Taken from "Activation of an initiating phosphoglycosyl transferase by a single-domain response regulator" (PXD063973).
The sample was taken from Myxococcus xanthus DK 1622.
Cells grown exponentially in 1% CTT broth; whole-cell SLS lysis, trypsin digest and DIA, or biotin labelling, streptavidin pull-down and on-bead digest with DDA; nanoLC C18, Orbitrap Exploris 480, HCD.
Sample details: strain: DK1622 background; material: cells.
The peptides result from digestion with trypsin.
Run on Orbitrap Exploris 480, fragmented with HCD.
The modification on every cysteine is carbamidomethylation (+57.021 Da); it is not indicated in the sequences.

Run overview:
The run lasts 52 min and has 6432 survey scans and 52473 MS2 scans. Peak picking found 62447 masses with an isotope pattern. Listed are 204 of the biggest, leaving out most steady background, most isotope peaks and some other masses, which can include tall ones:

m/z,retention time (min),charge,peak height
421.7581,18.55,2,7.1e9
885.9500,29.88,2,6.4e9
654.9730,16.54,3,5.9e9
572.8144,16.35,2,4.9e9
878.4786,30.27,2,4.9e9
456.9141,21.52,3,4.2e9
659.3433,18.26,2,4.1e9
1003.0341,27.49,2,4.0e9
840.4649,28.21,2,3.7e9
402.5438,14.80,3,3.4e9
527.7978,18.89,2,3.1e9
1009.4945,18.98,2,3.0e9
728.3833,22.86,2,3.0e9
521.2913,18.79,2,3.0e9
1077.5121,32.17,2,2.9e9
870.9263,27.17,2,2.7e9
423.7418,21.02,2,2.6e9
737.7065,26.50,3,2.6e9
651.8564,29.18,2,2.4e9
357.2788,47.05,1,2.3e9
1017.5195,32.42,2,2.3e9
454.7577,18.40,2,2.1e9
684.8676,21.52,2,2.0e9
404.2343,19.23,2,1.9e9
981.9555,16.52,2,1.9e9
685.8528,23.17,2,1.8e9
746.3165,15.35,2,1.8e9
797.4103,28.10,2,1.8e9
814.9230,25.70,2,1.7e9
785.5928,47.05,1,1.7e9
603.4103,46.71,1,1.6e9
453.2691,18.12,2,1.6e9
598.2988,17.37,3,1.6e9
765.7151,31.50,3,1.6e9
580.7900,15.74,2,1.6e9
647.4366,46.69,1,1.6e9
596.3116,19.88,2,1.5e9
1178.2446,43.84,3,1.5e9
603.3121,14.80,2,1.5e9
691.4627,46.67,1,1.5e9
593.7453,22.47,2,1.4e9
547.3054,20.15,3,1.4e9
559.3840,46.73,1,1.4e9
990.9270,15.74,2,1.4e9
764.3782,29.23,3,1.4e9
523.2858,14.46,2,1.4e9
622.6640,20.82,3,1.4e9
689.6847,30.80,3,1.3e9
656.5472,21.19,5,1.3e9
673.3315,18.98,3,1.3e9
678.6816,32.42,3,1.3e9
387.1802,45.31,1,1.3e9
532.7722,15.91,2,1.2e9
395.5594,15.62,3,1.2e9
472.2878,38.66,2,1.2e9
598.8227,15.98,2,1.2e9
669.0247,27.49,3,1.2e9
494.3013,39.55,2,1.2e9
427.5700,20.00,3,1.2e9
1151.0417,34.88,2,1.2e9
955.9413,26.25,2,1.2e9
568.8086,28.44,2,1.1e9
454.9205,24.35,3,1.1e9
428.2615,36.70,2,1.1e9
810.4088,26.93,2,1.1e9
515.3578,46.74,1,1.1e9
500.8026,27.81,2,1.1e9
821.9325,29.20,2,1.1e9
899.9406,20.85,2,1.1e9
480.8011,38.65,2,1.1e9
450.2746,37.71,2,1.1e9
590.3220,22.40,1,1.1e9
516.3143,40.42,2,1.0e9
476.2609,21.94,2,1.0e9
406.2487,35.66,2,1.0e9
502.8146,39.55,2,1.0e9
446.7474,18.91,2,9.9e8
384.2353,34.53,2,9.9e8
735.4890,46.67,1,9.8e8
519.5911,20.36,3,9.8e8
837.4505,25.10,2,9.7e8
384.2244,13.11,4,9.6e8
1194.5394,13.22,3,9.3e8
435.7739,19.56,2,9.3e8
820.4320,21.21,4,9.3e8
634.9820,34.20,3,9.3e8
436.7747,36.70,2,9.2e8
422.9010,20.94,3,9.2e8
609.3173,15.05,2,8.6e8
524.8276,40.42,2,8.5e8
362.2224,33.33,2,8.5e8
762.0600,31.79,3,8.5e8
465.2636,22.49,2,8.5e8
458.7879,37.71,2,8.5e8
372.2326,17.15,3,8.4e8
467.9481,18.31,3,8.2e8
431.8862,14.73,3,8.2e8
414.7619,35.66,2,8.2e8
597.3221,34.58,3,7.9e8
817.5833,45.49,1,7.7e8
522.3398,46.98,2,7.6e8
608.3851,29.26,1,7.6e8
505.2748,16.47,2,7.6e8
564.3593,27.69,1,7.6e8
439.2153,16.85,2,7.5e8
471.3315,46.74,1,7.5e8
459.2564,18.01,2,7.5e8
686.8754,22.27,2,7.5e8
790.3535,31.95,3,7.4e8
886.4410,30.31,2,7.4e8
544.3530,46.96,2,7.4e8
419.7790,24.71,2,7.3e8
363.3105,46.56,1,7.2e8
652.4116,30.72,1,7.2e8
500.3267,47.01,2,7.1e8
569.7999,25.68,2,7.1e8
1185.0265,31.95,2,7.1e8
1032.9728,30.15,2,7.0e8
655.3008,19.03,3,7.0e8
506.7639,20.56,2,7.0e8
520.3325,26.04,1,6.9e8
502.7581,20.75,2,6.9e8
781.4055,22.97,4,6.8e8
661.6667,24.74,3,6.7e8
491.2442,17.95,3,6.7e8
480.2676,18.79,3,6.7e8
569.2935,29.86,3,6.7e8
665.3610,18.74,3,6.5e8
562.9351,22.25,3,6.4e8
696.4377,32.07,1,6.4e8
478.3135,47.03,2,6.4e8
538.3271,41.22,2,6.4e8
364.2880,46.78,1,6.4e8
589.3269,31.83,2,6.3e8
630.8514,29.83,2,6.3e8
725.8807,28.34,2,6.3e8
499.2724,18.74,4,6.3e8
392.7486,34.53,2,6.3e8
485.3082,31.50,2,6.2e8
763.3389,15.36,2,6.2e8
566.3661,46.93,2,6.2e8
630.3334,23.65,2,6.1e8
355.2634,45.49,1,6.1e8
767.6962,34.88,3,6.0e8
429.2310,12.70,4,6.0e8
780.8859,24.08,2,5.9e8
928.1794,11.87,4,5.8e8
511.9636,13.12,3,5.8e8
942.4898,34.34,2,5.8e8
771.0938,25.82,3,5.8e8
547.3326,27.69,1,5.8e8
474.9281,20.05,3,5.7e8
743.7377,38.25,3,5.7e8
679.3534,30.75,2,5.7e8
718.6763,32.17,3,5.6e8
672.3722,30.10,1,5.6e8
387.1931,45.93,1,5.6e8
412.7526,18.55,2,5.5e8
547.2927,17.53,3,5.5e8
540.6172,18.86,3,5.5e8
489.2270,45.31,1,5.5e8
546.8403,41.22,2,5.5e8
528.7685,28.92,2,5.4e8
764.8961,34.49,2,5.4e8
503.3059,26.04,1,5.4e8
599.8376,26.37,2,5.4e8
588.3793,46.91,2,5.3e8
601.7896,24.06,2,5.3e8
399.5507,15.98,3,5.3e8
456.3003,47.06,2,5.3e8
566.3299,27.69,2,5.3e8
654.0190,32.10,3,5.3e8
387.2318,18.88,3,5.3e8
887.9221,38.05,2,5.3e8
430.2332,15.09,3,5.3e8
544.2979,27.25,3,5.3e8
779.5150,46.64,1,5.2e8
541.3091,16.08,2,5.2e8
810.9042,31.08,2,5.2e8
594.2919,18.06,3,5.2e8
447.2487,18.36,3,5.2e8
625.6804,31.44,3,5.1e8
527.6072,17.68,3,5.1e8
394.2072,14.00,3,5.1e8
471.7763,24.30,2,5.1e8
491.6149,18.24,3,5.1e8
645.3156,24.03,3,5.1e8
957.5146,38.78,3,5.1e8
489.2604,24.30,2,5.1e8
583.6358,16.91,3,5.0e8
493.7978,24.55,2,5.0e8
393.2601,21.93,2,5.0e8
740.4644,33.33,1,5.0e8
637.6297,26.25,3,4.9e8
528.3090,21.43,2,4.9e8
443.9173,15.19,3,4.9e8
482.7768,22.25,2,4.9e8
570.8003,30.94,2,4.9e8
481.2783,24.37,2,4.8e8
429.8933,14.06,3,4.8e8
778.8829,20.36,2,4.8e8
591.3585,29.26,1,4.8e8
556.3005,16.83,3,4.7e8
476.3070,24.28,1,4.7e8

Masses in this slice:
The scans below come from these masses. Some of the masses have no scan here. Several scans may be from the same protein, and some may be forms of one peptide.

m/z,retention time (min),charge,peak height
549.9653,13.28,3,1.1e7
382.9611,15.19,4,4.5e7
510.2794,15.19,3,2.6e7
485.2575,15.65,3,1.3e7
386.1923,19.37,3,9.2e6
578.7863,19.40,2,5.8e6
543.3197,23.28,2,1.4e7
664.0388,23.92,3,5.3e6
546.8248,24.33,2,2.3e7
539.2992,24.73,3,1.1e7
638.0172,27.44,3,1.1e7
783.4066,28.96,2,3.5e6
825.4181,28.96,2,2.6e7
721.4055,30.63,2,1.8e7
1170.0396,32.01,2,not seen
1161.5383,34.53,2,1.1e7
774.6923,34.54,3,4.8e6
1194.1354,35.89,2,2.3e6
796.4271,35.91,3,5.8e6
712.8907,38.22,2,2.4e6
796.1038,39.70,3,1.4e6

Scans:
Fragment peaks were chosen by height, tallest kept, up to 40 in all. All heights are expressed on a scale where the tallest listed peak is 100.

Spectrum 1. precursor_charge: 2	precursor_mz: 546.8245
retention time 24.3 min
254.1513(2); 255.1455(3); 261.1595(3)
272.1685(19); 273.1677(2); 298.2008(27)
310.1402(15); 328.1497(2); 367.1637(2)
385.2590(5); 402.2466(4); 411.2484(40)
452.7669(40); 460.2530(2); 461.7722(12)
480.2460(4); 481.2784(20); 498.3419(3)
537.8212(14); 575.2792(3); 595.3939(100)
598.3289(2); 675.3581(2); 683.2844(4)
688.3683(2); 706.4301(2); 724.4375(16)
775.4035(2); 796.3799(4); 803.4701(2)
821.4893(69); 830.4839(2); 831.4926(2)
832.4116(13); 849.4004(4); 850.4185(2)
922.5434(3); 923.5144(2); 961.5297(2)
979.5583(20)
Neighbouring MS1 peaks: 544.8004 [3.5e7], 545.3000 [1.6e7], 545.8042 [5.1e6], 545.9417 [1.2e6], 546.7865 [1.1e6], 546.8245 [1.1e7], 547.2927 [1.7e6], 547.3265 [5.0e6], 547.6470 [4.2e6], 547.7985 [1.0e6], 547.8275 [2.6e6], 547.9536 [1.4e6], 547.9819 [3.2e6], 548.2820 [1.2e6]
Fragment annotation: 385.2590 y3 +LPR | 498.3419 y4 +L | 595.3939 y5 +P | 298.2008 y5 2+ | 724.4375 y6 +E | 411.2484 y7 2+ +P | 922.5434 y8 +T | 461.7722 y8 2+ | 979.5583 y9 +G | 255.1455 y2-NH3 | 706.4301 y6-H2O | 402.2466 y7-H2O 2+ | 452.7669 y8-H2O 2+ | 481.2784 y9-H2O 2+ | 254.1513 b3-H2O | 480.2460 b5-H2O | 803.4701 b8-H2O | 537.8212 p-H2O 2+ | 310.1402 internal TPE-H2O | 328.1497 internal TPE
Top candidate: IGTPEPLLPR
How sure: very strong
Source protein: Methionine--tRNA ligase (metG, Q1D8K2)

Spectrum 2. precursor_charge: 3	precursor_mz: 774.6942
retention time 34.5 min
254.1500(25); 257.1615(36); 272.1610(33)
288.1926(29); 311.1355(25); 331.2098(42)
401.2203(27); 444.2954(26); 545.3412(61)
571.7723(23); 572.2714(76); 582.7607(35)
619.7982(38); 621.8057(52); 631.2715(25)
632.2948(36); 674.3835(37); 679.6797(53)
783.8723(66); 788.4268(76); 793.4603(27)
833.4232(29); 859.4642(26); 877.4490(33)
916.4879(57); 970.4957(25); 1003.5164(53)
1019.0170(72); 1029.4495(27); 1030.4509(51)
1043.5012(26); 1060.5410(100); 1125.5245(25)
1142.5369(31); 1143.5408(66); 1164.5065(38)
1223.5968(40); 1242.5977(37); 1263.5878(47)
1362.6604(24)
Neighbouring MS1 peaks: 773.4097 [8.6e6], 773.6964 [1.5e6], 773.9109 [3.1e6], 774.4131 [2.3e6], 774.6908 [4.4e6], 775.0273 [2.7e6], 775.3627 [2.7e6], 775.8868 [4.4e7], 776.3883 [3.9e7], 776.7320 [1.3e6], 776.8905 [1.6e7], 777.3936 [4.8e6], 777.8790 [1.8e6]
Fragment annotation: 331.2098 y3 +VGR | 444.2954 y4 +L | 545.3412 y5 +T | 674.3835 y6 +E | 788.4268 y7 +N | 859.4642 y8 +A | 916.4879 y9 +G | 1003.5164 y10 +S | 1060.5410 y11 +G | 1223.5968 y12 +Y | 272.1610 b3 +GIT | 254.1500 b3-H2O | 401.2203 b4-H2O
Top candidate: GITFFDTADMYGSGANETLVGR
How sure: very strong
Source protein: Oxidoreductase, aldo/keto reductase family (MXAN_0303, Q1DFJ0)

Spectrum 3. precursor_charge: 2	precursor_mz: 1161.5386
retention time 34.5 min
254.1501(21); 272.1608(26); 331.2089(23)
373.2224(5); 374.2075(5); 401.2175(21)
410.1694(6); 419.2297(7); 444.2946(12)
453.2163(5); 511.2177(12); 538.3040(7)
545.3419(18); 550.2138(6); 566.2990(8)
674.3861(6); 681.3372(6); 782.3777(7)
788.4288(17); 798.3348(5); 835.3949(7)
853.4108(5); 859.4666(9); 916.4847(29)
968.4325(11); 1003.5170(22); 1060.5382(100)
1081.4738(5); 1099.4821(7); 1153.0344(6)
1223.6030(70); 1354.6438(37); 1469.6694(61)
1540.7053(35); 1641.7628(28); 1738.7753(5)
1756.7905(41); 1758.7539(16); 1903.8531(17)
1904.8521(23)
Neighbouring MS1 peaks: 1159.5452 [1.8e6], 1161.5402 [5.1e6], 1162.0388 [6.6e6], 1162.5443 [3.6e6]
Same neutral mass as scan 2, at another charge and at about the same time. The peaks in common include scan 2's y5, y6, y7, y8, y9, y10, y11 and y12.
Fragment annotation: 331.2089 y3 +VGR | 444.2946 y4 +L | 545.3419 y5 +T | 674.3861 y6 +E | 788.4288 y7 +N | 859.4666 y8 +A | 916.4847 y9 +G | 1003.5170 y10 +S | 1060.5382 y11 +G | 1223.6030 y12 +Y | 1354.6438 y13 +M | 1469.6694 y14 +D | 1540.7053 y15 +A | 1641.7628 y16 +T | 1756.7905 y17 +D | 1903.8531 y18 +F | 272.1608 b3 +GIT | 419.2297 b4 +F | 566.2990 b5 +F | 782.3777 b7 +DT | 853.4108 b8 +A | 968.4325 b9 +D | 1099.4821 b10 +M | 1738.7753 y17-H2O | 254.1501 b3-H2O | 401.2175 b4-H2O | 835.3949 b8-H2O | 1081.4738 b10-H2O | 538.3040 a5 | 1153.0344 p-NH3 2+ | 410.1694 internal FFD | 511.2177 internal TFFD | 1904.8521 y18 isotope
Top candidate: GITFFDTADMYGSGANETLVGR
How sure: very strong
Source protein: Oxidoreductase, aldo/keto reductase family (MXAN_0303, Q1DFJ0)

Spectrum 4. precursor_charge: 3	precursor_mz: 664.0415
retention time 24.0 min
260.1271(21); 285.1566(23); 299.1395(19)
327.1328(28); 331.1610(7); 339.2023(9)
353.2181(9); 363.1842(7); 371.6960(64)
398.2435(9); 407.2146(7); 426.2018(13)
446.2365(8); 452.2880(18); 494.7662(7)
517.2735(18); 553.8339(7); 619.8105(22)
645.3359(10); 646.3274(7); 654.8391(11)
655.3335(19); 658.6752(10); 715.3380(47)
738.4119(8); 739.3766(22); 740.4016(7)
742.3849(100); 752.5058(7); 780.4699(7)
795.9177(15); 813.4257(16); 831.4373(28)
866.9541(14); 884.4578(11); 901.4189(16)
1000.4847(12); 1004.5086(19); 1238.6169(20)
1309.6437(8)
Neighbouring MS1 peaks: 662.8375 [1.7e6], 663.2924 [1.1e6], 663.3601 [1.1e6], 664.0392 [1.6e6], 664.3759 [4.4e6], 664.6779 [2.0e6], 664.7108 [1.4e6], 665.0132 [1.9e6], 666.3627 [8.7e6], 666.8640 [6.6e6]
Fragment annotation: 446.2365 y4 | 517.2735 y5 +A | 645.3359 y6 +Q | 742.3849 y7 +P | 371.6960 y7 2+ | 813.4257 y8 +A | 407.2146 y8 2+ | 884.4578 y9 +A | 1238.6169 y13 | 619.8105 y13 2+ | 740.4016 y15 2+ +KL | 285.1566 b3 +VNA | 398.2435 b4 +I | 752.5058 b7 +IKL | 553.8339 b11 2+ | 363.1842 y7-NH3 2+ | 426.2018 internal PEGAA
Top candidate: VNAIIKLPEGAAAPQAAEAR
How sure: very strong
Source protein: Methionine--tRNA ligase (metG, Q1D8K2)

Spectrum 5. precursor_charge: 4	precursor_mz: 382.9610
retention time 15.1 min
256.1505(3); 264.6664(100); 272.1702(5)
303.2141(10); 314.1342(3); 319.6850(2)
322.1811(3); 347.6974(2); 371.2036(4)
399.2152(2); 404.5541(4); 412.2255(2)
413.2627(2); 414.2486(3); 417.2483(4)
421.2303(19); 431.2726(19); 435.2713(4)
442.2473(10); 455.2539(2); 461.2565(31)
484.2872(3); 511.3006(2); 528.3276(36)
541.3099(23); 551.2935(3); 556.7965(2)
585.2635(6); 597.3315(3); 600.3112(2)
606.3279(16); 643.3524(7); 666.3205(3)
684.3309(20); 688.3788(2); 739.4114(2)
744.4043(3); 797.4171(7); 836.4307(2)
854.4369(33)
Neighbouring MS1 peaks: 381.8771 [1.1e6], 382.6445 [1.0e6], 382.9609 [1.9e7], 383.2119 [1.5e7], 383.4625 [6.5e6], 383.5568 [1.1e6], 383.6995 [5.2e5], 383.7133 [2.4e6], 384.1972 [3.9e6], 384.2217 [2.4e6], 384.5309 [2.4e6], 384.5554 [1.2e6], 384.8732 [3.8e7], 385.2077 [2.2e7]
Fragment annotation: 303.2141 y2 +KR | 431.2726 y3 +Q | 528.3276 y4 +P | 264.6664 y4 2+ | 643.3524 y5 +D | 322.1811 y5 2+ | 744.4043 y6 +T | 421.2303 y7 2+ +P | 556.7965 y9 2+ +RD | 606.3279 y10 2+ +V | 404.5541 y10 3+ | 442.2473 y11 3+ +I | 461.2565 y12 3+ +G | 417.2483 b4 | 688.3788 b6 +RD | 413.2627 y3-H2O | 414.2486 y3-NH3 | 511.3006 y4-NH3 | 256.1505 y4-NH3 2+ | 412.2255 y7-H2O 2+ | 314.1342 internal DPT | 371.2036 internal VRD | 484.2872 internal IVRD
Top candidate: FGIVRDPTDPQKR
How sure: very strong
Source protein: Oxidoreductase, aldo/keto reductase family (MXAN_0303, Q1DFJ0)

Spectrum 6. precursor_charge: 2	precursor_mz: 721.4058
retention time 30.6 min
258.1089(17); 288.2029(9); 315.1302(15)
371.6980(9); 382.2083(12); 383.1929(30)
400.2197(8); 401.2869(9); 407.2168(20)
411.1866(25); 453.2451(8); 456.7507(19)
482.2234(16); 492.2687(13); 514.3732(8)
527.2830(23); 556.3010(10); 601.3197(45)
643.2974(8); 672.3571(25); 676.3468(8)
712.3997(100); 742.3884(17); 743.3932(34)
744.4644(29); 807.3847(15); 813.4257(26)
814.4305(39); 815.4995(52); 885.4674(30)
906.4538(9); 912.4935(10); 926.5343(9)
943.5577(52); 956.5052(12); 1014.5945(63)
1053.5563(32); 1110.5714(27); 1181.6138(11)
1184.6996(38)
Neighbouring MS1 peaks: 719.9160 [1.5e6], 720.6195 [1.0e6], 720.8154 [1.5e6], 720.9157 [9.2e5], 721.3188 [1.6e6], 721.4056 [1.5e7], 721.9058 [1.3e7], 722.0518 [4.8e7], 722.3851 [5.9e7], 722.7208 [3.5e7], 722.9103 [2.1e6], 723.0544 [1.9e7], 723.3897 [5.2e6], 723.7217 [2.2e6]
Fragment annotation: 288.2029 y2 +LR | 401.2869 y3 +I | 514.3732 y4 +I | 744.4644 y6 +TE | 815.4995 y7 +A | 943.5577 y8 +Q | 1014.5945 y9 +A | 1184.6996 y11 +GL | 258.1089 b2 +QE | 315.1302 b3 +G | 926.5343 y8-NH3 | 411.1866 b4-NH3 | 482.2234 b5-NH3 | 712.3997 p-H2O 2+
Top candidate: QEGLAQATEIILR
How sure: very strong
Source protein: Flagellar assembly protein FliH (MXAN_2441, Q1D9L2)
Further peaks fit a co-eluting peptide: WGVSAAAVAVAAGPAAAAAPVEEK, 3+, precursor 722.05. Ions: 601.3197 y5 | 672.3571 y6 | 742.3884 b8 | 743.3932 y7 | 813.4257 b9 | 814.4305 y8 | 885.4674 y9 | 912.4935 b10 | 956.5052 y10 | 1053.5563 y11 | 1181.6138 y13

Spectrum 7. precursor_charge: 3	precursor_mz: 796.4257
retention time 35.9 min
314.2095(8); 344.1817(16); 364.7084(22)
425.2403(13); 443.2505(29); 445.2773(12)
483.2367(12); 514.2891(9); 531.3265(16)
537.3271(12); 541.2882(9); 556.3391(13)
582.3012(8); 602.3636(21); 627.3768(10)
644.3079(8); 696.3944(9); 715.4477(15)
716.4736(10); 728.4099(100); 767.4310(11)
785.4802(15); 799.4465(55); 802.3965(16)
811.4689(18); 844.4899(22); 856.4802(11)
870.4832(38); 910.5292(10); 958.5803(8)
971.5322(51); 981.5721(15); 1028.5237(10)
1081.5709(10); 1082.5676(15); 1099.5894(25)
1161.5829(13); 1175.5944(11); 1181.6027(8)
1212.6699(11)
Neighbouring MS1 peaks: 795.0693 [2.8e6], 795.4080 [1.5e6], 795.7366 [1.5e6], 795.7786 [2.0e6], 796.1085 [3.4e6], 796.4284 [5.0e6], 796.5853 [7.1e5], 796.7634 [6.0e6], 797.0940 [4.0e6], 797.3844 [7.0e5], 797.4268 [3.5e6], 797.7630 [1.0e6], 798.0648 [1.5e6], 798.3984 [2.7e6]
Fragment annotation: 445.2773 y4 | 728.4099 y6 +PW | 364.7084 y6 2+ | 799.4465 y7 +A | 870.4832 y8 +A | 971.5322 y9 +T | 1099.5894 y10 +Q | 1212.6699 y11 +L | 314.2095 b3 +VIT | 443.2505 b4 +E | 556.3391 b5 +I | 627.3768 b6 +A | 856.4802 b9 +SAA | 1028.5237 b11 +N(deam)G | 1175.5944 b12 +F | 1081.5709 y10-H2O | 1082.5676 y10-NH3 | 541.2882 y10-H2O 2+ | 425.2403 b4-H2O | 696.3944 b7-H2O | 767.4310 b8-H2O | 344.1817 internal ITE | 483.2367 internal PWAQ | 582.3012 internal PWAQV
Top candidate: VITEIASAAN(deam)GFLQTAAPWAQVK
How sure: strong
Source protein: Methionine--tRNA ligase (metG, Q1D8K2)

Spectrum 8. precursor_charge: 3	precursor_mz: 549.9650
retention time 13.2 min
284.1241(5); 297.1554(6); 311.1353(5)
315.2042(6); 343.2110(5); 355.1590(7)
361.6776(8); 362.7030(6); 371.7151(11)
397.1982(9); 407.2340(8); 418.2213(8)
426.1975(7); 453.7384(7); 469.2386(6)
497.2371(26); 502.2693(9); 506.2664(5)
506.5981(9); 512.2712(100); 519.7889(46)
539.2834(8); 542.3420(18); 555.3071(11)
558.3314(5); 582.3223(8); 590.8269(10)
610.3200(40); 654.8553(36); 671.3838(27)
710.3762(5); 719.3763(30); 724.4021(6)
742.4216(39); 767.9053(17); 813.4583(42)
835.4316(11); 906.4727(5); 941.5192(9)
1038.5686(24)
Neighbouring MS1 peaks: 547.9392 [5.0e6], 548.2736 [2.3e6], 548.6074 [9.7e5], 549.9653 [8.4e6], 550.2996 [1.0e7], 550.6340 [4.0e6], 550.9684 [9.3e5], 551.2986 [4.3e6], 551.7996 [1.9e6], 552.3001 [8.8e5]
Fragment annotation: 315.2042 y3 +PAK | 542.3420 y5 +AR | 671.3838 y6 +E | 742.4216 y7 +A | 371.7151 y7 2+ | 813.4583 y8 +A | 407.2340 y8 2+ | 941.5192 y9 +Q | 1038.5686 y10 +P | 519.7889 y10 2+ | 555.3071 y11 2+ +A | 590.8269 y12 2+ +A | 654.8553 y14 2+ +GA | 719.3763 y15 2+ +E | 767.9053 y16 2+ +P | 512.2712 y16 3+ | 539.2834 b6 | 610.3200 b7 +A | 835.4316 b9 +PQ | 906.4727 b10 +A | 710.3762 y15-H2O 2+ | 582.3223 a7 | 284.1241 internal PEG | 297.1554 internal APQ | 355.1590 internal PEGA | 426.1975 internal PEGAA | 497.2371 internal PQAAE
Top candidate: LPEGAAAPQAAEARPAK
How sure: very strong
Source protein: Methionine--tRNA ligase (metG, Q1D8K2)

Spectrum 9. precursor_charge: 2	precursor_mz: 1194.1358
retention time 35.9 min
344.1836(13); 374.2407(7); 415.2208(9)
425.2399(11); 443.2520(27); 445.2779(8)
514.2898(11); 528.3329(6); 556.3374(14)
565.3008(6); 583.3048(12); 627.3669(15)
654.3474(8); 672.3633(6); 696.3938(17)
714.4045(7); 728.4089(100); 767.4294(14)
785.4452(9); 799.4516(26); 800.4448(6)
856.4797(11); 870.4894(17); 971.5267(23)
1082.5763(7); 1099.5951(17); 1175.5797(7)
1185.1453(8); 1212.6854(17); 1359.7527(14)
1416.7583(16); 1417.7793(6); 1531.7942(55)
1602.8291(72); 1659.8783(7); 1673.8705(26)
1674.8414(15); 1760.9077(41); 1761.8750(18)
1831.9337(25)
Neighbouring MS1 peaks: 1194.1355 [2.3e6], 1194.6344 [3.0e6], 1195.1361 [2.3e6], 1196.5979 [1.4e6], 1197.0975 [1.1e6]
Same neutral mass as scan 7, at another charge and at about the same time. The peaks in common include scan 7's b12, y4, y6, y7, y8, y9, y10 and y11.
Fragment annotation: 374.2407 y3 +QVK | 445.2779 y4 +A | 728.4089 y6 +PW | 799.4516 y7 +A | 870.4894 y8 +A | 971.5267 y9 +T | 1099.5951 y10 +Q | 1212.6854 y11 +L | 1359.7527 y12 +F | 1531.7942 y14 +N(deam)G | 1602.8291 y15 +A | 1673.8705 y16 +A | 1760.9077 y17 +S | 1831.9337 y18 +A | 443.2520 b4 | 556.3374 b5 +I | 627.3669 b6 +A | 714.4045 b7 +S | 785.4452 b8 +A | 856.4797 b9 +A | 1175.5797 b12 +N(deam)GF | 1416.7583 b14 +LQ | 1659.8783 b17 +TAA | 1082.5763 y10-NH3 | 425.2399 b4-H2O | 696.3938 b7-H2O | 767.4294 b8-H2O | 1185.1453 p-H2O 2+ | 344.1836 internal ITE | 415.2208 internal TEIA
Top candidate: VITEIASAAN(deam)GFLQTAAPWAQVK
How sure: very strong
Source protein: Methionine--tRNA ligase (metG, Q1D8K2)

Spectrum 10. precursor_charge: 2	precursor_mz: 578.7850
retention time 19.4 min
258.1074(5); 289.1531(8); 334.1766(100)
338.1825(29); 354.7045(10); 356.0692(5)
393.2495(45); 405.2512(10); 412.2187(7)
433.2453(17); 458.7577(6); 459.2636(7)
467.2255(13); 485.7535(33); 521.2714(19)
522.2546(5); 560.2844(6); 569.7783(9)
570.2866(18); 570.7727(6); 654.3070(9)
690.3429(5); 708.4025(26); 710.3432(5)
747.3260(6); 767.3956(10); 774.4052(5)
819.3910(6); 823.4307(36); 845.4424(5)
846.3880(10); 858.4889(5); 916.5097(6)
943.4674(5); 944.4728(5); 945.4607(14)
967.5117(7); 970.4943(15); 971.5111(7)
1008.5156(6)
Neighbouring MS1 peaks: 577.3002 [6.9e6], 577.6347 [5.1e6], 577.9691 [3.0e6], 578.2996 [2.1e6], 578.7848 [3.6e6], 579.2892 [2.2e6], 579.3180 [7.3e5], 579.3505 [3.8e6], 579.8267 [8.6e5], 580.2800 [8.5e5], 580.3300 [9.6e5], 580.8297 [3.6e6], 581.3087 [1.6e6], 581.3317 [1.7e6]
Fragment annotation: 338.1825 y2 +YR | 467.2255 y3 +E | 708.4025 y5 +KL | 354.7045 y5 2+ | 823.4307 y6 +D | 412.2187 y6 2+ | 970.4943 y7 +F | 485.7535 y7 2+ | 521.2714 y8 2+ +A | 690.3429 b6 | 819.3910 b7 +E | 569.7783 p-H2O 2+
Top candidate: DAFDKLEYR
How sure: very strong
Source protein: Methionine--tRNA ligase (metG, Q1D8K2)

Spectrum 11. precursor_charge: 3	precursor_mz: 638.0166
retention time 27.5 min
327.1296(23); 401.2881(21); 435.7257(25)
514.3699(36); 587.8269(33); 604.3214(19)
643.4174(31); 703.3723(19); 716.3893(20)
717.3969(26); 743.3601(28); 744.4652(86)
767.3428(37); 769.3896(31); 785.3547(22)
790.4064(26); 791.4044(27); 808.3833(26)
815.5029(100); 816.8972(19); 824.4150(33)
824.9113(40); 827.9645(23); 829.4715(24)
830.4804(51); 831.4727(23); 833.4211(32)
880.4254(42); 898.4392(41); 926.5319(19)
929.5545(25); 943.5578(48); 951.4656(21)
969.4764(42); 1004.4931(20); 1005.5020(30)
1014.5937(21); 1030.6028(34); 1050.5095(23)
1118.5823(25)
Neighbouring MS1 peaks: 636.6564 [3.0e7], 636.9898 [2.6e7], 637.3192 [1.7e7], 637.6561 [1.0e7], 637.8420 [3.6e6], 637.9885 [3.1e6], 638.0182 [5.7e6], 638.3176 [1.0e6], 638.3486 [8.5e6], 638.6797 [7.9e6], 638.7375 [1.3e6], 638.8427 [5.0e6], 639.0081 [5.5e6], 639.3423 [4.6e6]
Against scan 6, this peptide measures about 470.23 Da heavier. The peaks in common include scan 6's y3, y4, y6, y7, y8 and y9. Moved by the same mass: scan 6's b3 to 785.3547 (b7 here).
Fragment annotation: 401.2881 y3 +ILR | 514.3699 y4 +I | 643.4174 y5 +E | 744.4652 y6 +T | 815.5029 y7 +A | 943.5578 y8 +Q | 1014.5937 y9 +A | 827.9645 y15 2+ | 785.3547 b7 | 898.4392 b8 +L | 969.4764 b9 +A | 926.5319 y8-NH3 | 767.3428 b7-H2O | 880.4254 b8-H2O | 951.4656 b9-H2O
Top candidate: EQGRQEGLAQATEIILR
How sure: strong
Source protein: Flagellar assembly protein FliH (MXAN_2441, Q1D9L2)

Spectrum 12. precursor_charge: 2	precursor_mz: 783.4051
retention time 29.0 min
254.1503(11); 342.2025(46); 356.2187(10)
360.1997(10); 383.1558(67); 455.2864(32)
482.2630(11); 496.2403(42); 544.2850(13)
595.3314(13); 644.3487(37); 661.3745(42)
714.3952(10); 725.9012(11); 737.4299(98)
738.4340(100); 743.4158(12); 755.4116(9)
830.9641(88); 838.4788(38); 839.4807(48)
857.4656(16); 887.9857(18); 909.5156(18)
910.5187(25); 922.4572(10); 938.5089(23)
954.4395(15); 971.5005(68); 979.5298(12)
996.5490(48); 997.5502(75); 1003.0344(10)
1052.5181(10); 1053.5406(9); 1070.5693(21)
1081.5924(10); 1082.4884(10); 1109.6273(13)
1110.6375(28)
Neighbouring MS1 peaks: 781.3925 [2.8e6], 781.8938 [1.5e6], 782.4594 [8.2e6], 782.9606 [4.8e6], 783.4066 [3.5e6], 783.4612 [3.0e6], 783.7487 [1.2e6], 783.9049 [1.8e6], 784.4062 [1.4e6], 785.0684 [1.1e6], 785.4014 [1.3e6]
Fragment annotation: 360.1997 y3 +ANR | 644.3487 y6 +GNL | 743.4158 y7 +V | 857.4656 y8 +N | 971.5005 y9 +N | 1070.5693 y10 +V | 383.1558 b4 | 496.2403 b5 +L | 922.4572 b9 | 1053.5406 y10-NH3 | 342.2025 internal ELV
Top candidate: VN(-nh3)GELVNNVGNLANR
How sure: moderate
Source protein: Methionine--tRNA ligase (metG, Q1D8K2), if the peptide is right

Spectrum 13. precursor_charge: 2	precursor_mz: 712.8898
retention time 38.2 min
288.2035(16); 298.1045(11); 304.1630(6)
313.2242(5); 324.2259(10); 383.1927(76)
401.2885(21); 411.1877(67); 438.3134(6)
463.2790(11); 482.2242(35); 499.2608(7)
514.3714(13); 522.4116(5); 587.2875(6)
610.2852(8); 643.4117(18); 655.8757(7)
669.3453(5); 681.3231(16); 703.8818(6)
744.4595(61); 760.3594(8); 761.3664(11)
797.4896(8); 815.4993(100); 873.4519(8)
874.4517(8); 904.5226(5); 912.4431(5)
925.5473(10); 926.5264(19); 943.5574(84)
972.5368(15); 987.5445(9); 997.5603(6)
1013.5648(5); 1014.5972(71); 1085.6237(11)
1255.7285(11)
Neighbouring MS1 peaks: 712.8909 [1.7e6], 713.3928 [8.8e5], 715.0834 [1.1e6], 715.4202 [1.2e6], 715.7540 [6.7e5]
Relative to scan 6, this peptide measures about 17.03 Da lighter. Shared peaks include scan 6's y2, y3, y4, y6, y7, y8 and y9. Moved by the same mass: that scan's b3 to 298.1045.
Fragment annotation: 288.2035 y2 +LR | 401.2885 y3 +I | 514.3714 y4 +I | 643.4117 y5 +E | 744.4595 y6 +T | 815.4993 y7 +A | 943.5574 y8 +Q | 1014.5972 y9 +A | 298.1045 b3 +(pyro)-QEG | 411.1877 b4 +L | 482.2242 b5 +A | 610.2852 b6 +Q | 681.3231 b7 +A | 797.4896 y7-H2O | 925.5473 y8-H2O | 926.5264 y8-NH3 | 463.2790 y8-H2O 2+ | 997.5603 y9-NH3 | 383.1927 a4 | 703.8818 p-H2O 2+
Top candidate: (pyro)-QEGLAQATEIILR
How sure: very strong
Source protein: Flagellar assembly protein FliH (MXAN_2441, Q1D9L2)

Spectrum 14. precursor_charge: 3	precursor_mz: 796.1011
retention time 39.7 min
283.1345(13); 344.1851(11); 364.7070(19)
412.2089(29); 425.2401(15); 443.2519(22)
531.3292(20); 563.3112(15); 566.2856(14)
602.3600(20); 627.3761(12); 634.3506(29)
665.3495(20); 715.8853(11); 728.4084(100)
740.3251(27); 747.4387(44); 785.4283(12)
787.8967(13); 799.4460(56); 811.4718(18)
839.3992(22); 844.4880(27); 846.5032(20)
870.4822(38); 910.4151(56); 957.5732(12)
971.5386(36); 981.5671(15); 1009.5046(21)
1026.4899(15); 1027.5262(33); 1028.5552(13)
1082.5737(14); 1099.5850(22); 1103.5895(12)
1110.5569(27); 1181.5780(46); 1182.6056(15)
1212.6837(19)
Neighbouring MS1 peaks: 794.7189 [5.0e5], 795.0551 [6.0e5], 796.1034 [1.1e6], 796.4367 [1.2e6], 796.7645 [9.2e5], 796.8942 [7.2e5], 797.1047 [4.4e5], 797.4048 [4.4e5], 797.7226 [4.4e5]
Compared with scan 7, this peptide measures about 0.97 Da lighter. The peaks in common include scan 7's b6, y6, y6 2+, y7, y8, y9, y10 and y11.
Fragment annotation: 728.4084 y6 | 364.7070 y6 2+ | 799.4460 y7 +A | 870.4822 y8 +A | 971.5386 y9 +T | 1099.5850 y10 +Q | 1212.6837 y11 +L | 443.2519 b4 | 627.3761 b6 +IA | 785.4283 b8 +SA | 1027.5262 b11 +ANG | 1082.5737 y10-NH3 | 425.2401 b4-H2O
Top candidate: VITEIASAANGFLQTAAPWAQVK
How sure: strong
Source protein: Methionine--tRNA ligase (metG, Q1D8K2)
Further peaks fit a co-eluting peptide: RVLIVDDVASSGDTLELATALAR, 3+, precursor 795.77. Ions: 602.3600 y6 | 811.4718 b7 | 844.4880 y8 | 957.5732 y9 | 981.5671 b9

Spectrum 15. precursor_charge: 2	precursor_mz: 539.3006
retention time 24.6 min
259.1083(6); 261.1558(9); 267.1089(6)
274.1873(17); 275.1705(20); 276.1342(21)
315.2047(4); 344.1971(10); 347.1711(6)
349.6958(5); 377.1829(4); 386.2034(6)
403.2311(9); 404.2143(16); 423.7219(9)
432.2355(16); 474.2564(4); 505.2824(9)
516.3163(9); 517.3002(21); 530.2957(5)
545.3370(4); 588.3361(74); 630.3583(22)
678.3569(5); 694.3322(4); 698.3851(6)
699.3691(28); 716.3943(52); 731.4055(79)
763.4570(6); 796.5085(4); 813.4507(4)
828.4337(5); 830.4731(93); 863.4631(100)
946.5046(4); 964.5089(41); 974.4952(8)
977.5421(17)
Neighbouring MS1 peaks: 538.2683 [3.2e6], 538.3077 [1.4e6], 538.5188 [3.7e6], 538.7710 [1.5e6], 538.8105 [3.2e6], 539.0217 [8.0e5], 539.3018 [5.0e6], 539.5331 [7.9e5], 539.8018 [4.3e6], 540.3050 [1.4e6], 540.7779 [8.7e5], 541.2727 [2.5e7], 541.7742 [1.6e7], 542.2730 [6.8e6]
Fragment annotation: 275.1705 y3 +GAK | 404.2143 y4 +E | 517.3002 y5 +L | 588.3361 y6 +A | 716.3943 y7 +Q | 863.4631 y8 +F | 432.2355 y8 2+ | 964.5089 y9 +T | 386.2034 y4-H2O | 698.3851 y7-H2O | 699.3691 y7-NH3 | 349.6958 y7-H2O 2+ | 423.7219 y8-NH3 2+ | 946.5046 y9-H2O | 344.1971 b3-H2O | 530.2957 p-H2O 2+ | 276.1342 internal FQ | 347.1711 internal FQA | 377.1829 internal TFQ
Top candidate: LTFQALEGAK
How sure: very strong
Source protein: Methionine--tRNA ligase (metG, Q1D8K2)

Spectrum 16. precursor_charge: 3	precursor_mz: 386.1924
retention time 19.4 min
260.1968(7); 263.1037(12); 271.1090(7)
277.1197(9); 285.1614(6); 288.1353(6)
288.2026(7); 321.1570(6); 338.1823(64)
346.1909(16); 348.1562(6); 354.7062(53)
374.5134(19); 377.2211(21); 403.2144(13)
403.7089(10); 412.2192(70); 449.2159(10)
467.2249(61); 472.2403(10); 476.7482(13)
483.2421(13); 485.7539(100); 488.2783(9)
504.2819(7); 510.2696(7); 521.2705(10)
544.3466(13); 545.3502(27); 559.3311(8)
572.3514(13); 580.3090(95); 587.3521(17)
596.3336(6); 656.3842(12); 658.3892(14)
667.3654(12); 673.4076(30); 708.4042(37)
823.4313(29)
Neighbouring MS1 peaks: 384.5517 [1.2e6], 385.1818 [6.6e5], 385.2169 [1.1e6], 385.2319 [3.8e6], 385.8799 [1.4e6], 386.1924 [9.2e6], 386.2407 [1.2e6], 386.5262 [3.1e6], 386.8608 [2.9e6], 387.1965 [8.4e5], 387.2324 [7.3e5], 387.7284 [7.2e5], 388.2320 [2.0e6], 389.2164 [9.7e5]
Same neutral mass as scan 10, at another charge and at about the same time. Shared peaks include that scan's y2, y3, y5, y5 2+, y6, y6 2+, y7 2+ and y8 2+.
Fragment annotation: 338.1823 y2 +YR | 467.2249 y3 +E | 580.3090 y4 +L | 708.4042 y5 +K | 354.7062 y5 2+ | 823.4313 y6 +D | 412.2192 y6 2+ | 485.7539 y7 2+ +F | 521.2705 y8 2+ +A | 321.1570 y2-NH3 | 449.2159 y3-H2O | 346.1909 y5-NH3 2+ | 403.2144 y6-H2O 2+ | 403.7089 y6-NH3 2+ | 476.7482 y7-H2O 2+ | 263.1037 internal FD | 504.2819 internal FDKL
Top candidate: DAFDKLEYR
How sure: very strong
Source protein: Methionine--tRNA ligase (metG, Q1D8K2)

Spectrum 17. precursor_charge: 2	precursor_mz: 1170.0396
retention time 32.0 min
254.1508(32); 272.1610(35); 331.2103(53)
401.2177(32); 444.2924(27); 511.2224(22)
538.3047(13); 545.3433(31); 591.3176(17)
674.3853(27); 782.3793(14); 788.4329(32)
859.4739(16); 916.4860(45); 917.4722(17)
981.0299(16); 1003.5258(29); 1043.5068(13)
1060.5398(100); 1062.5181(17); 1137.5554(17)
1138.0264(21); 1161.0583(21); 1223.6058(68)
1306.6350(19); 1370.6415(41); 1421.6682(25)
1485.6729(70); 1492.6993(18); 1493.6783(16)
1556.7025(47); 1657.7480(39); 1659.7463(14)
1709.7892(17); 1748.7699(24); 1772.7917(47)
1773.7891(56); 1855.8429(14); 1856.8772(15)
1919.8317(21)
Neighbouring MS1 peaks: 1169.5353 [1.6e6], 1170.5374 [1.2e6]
Fragment annotation: 331.2103 y3 +VGR | 444.2924 y4 +L | 545.3433 y5 +T | 674.3853 y6 +E | 788.4329 y7 +N | 859.4739 y8 +A | 916.4860 y9 +G | 1003.5258 y10 +S | 1060.5398 y11 +G | 1223.6058 y12 +Y | 1370.6415 y13 +M(ox) | 1485.6729 y14 +D | 1556.7025 y15 +A | 1657.7480 y16 +T | 1772.7917 y17 +D | 1919.8317 y18 +F | 272.1610 b3 +GIT | 782.3793 b7 | 1043.5068 y11-NH3 | 1306.6350 y13-CH4SO | 1421.6682 y14-CH4SO | 1492.6993 y15-CH4SO | 1855.8429 y18-CH4SO | 254.1508 b3-H2O | 401.2177 b4-H2O | 511.2224 internal TFFD | 1773.7891 y17 isotope
Top candidate: GITFFDTADM(ox)YGSGANETLVGR at M+1
How sure: very strong
Source protein: Oxidoreductase, aldo/keto reductase family (MXAN_0303, Q1DFJ0)

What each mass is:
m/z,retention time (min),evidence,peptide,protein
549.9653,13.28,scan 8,LPEGAAAPQAAEARPAK,metG
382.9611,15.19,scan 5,FGIVRDPTDPQKR,"Oxidoreductase, aldo/keto reductase family (Q1DFJ0)"
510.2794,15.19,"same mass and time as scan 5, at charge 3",FGIVRDPTDPQKR,"Oxidoreductase, aldo/keto reductase family (Q1DFJ0)"
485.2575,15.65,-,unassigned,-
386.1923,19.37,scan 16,DAFDKLEYR,metG
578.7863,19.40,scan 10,DAFDKLEYR,metG
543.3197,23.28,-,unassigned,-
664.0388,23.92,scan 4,VNAIIKLPEGAAAPQAAEAR,metG
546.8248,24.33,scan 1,IGTPEPLLPR,metG
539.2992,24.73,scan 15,LTFQALEGAK,metG
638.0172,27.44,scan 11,EQGRQEGLAQATEIILR,Flagellar assembly protein FliH (Q1D9L2)
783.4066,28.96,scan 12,VN(-nh3)GELVNNVGNLANR (uncertain),"metG, if the peptide is right"
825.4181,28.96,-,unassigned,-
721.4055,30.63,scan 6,QEGLAQATEIILR,Flagellar assembly protein FliH (Q1D9L2)
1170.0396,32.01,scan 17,GITFFDTADM(ox)YGSGANETLVGR at M+1,"Oxidoreductase, aldo/keto reductase family (Q1DFJ0)"
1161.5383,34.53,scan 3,GITFFDTADMYGSGANETLVGR,"Oxidoreductase, aldo/keto reductase family (Q1DFJ0)"
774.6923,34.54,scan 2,GITFFDTADMYGSGANETLVGR,"Oxidoreductase, aldo/keto reductase family (Q1DFJ0)"
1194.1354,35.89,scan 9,VITEIASAAN(deam)GFLQTAAPWAQVK,metG
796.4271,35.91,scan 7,VITEIASAAN(deam)GFLQTAAPWAQVK,metG
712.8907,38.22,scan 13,(pyro)-QEGLAQATEIILR,Flagellar assembly protein FliH (Q1D9L2)
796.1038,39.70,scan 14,VITEIASAANGFLQTAAPWAQVK,metG

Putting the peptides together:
- Scans 1, 4, 7, 8, 9, 10, 14, 15 and 16: 6 peptides of Methionine--tRNA ligase (metG, Q1D8K2). These scans cover residues 432-440, 445-467, 511-520, 530-539 and 545-567 of its 703 residues. Scan 12 may belong here too.
- Scans 2, 3, 5 and 17: 2 peptides of Oxidoreductase, aldo/keto reductase family (MXAN_0303, Q1DFJ0). These scans cover residues 46-67 and 82-94 of its 336 residues.
- Scans 6, 11 and 13: 2 peptides of Flagellar assembly protein FliH (MXAN_2441, Q1D9L2). These scans cover residues 74-90 of its 223 residues.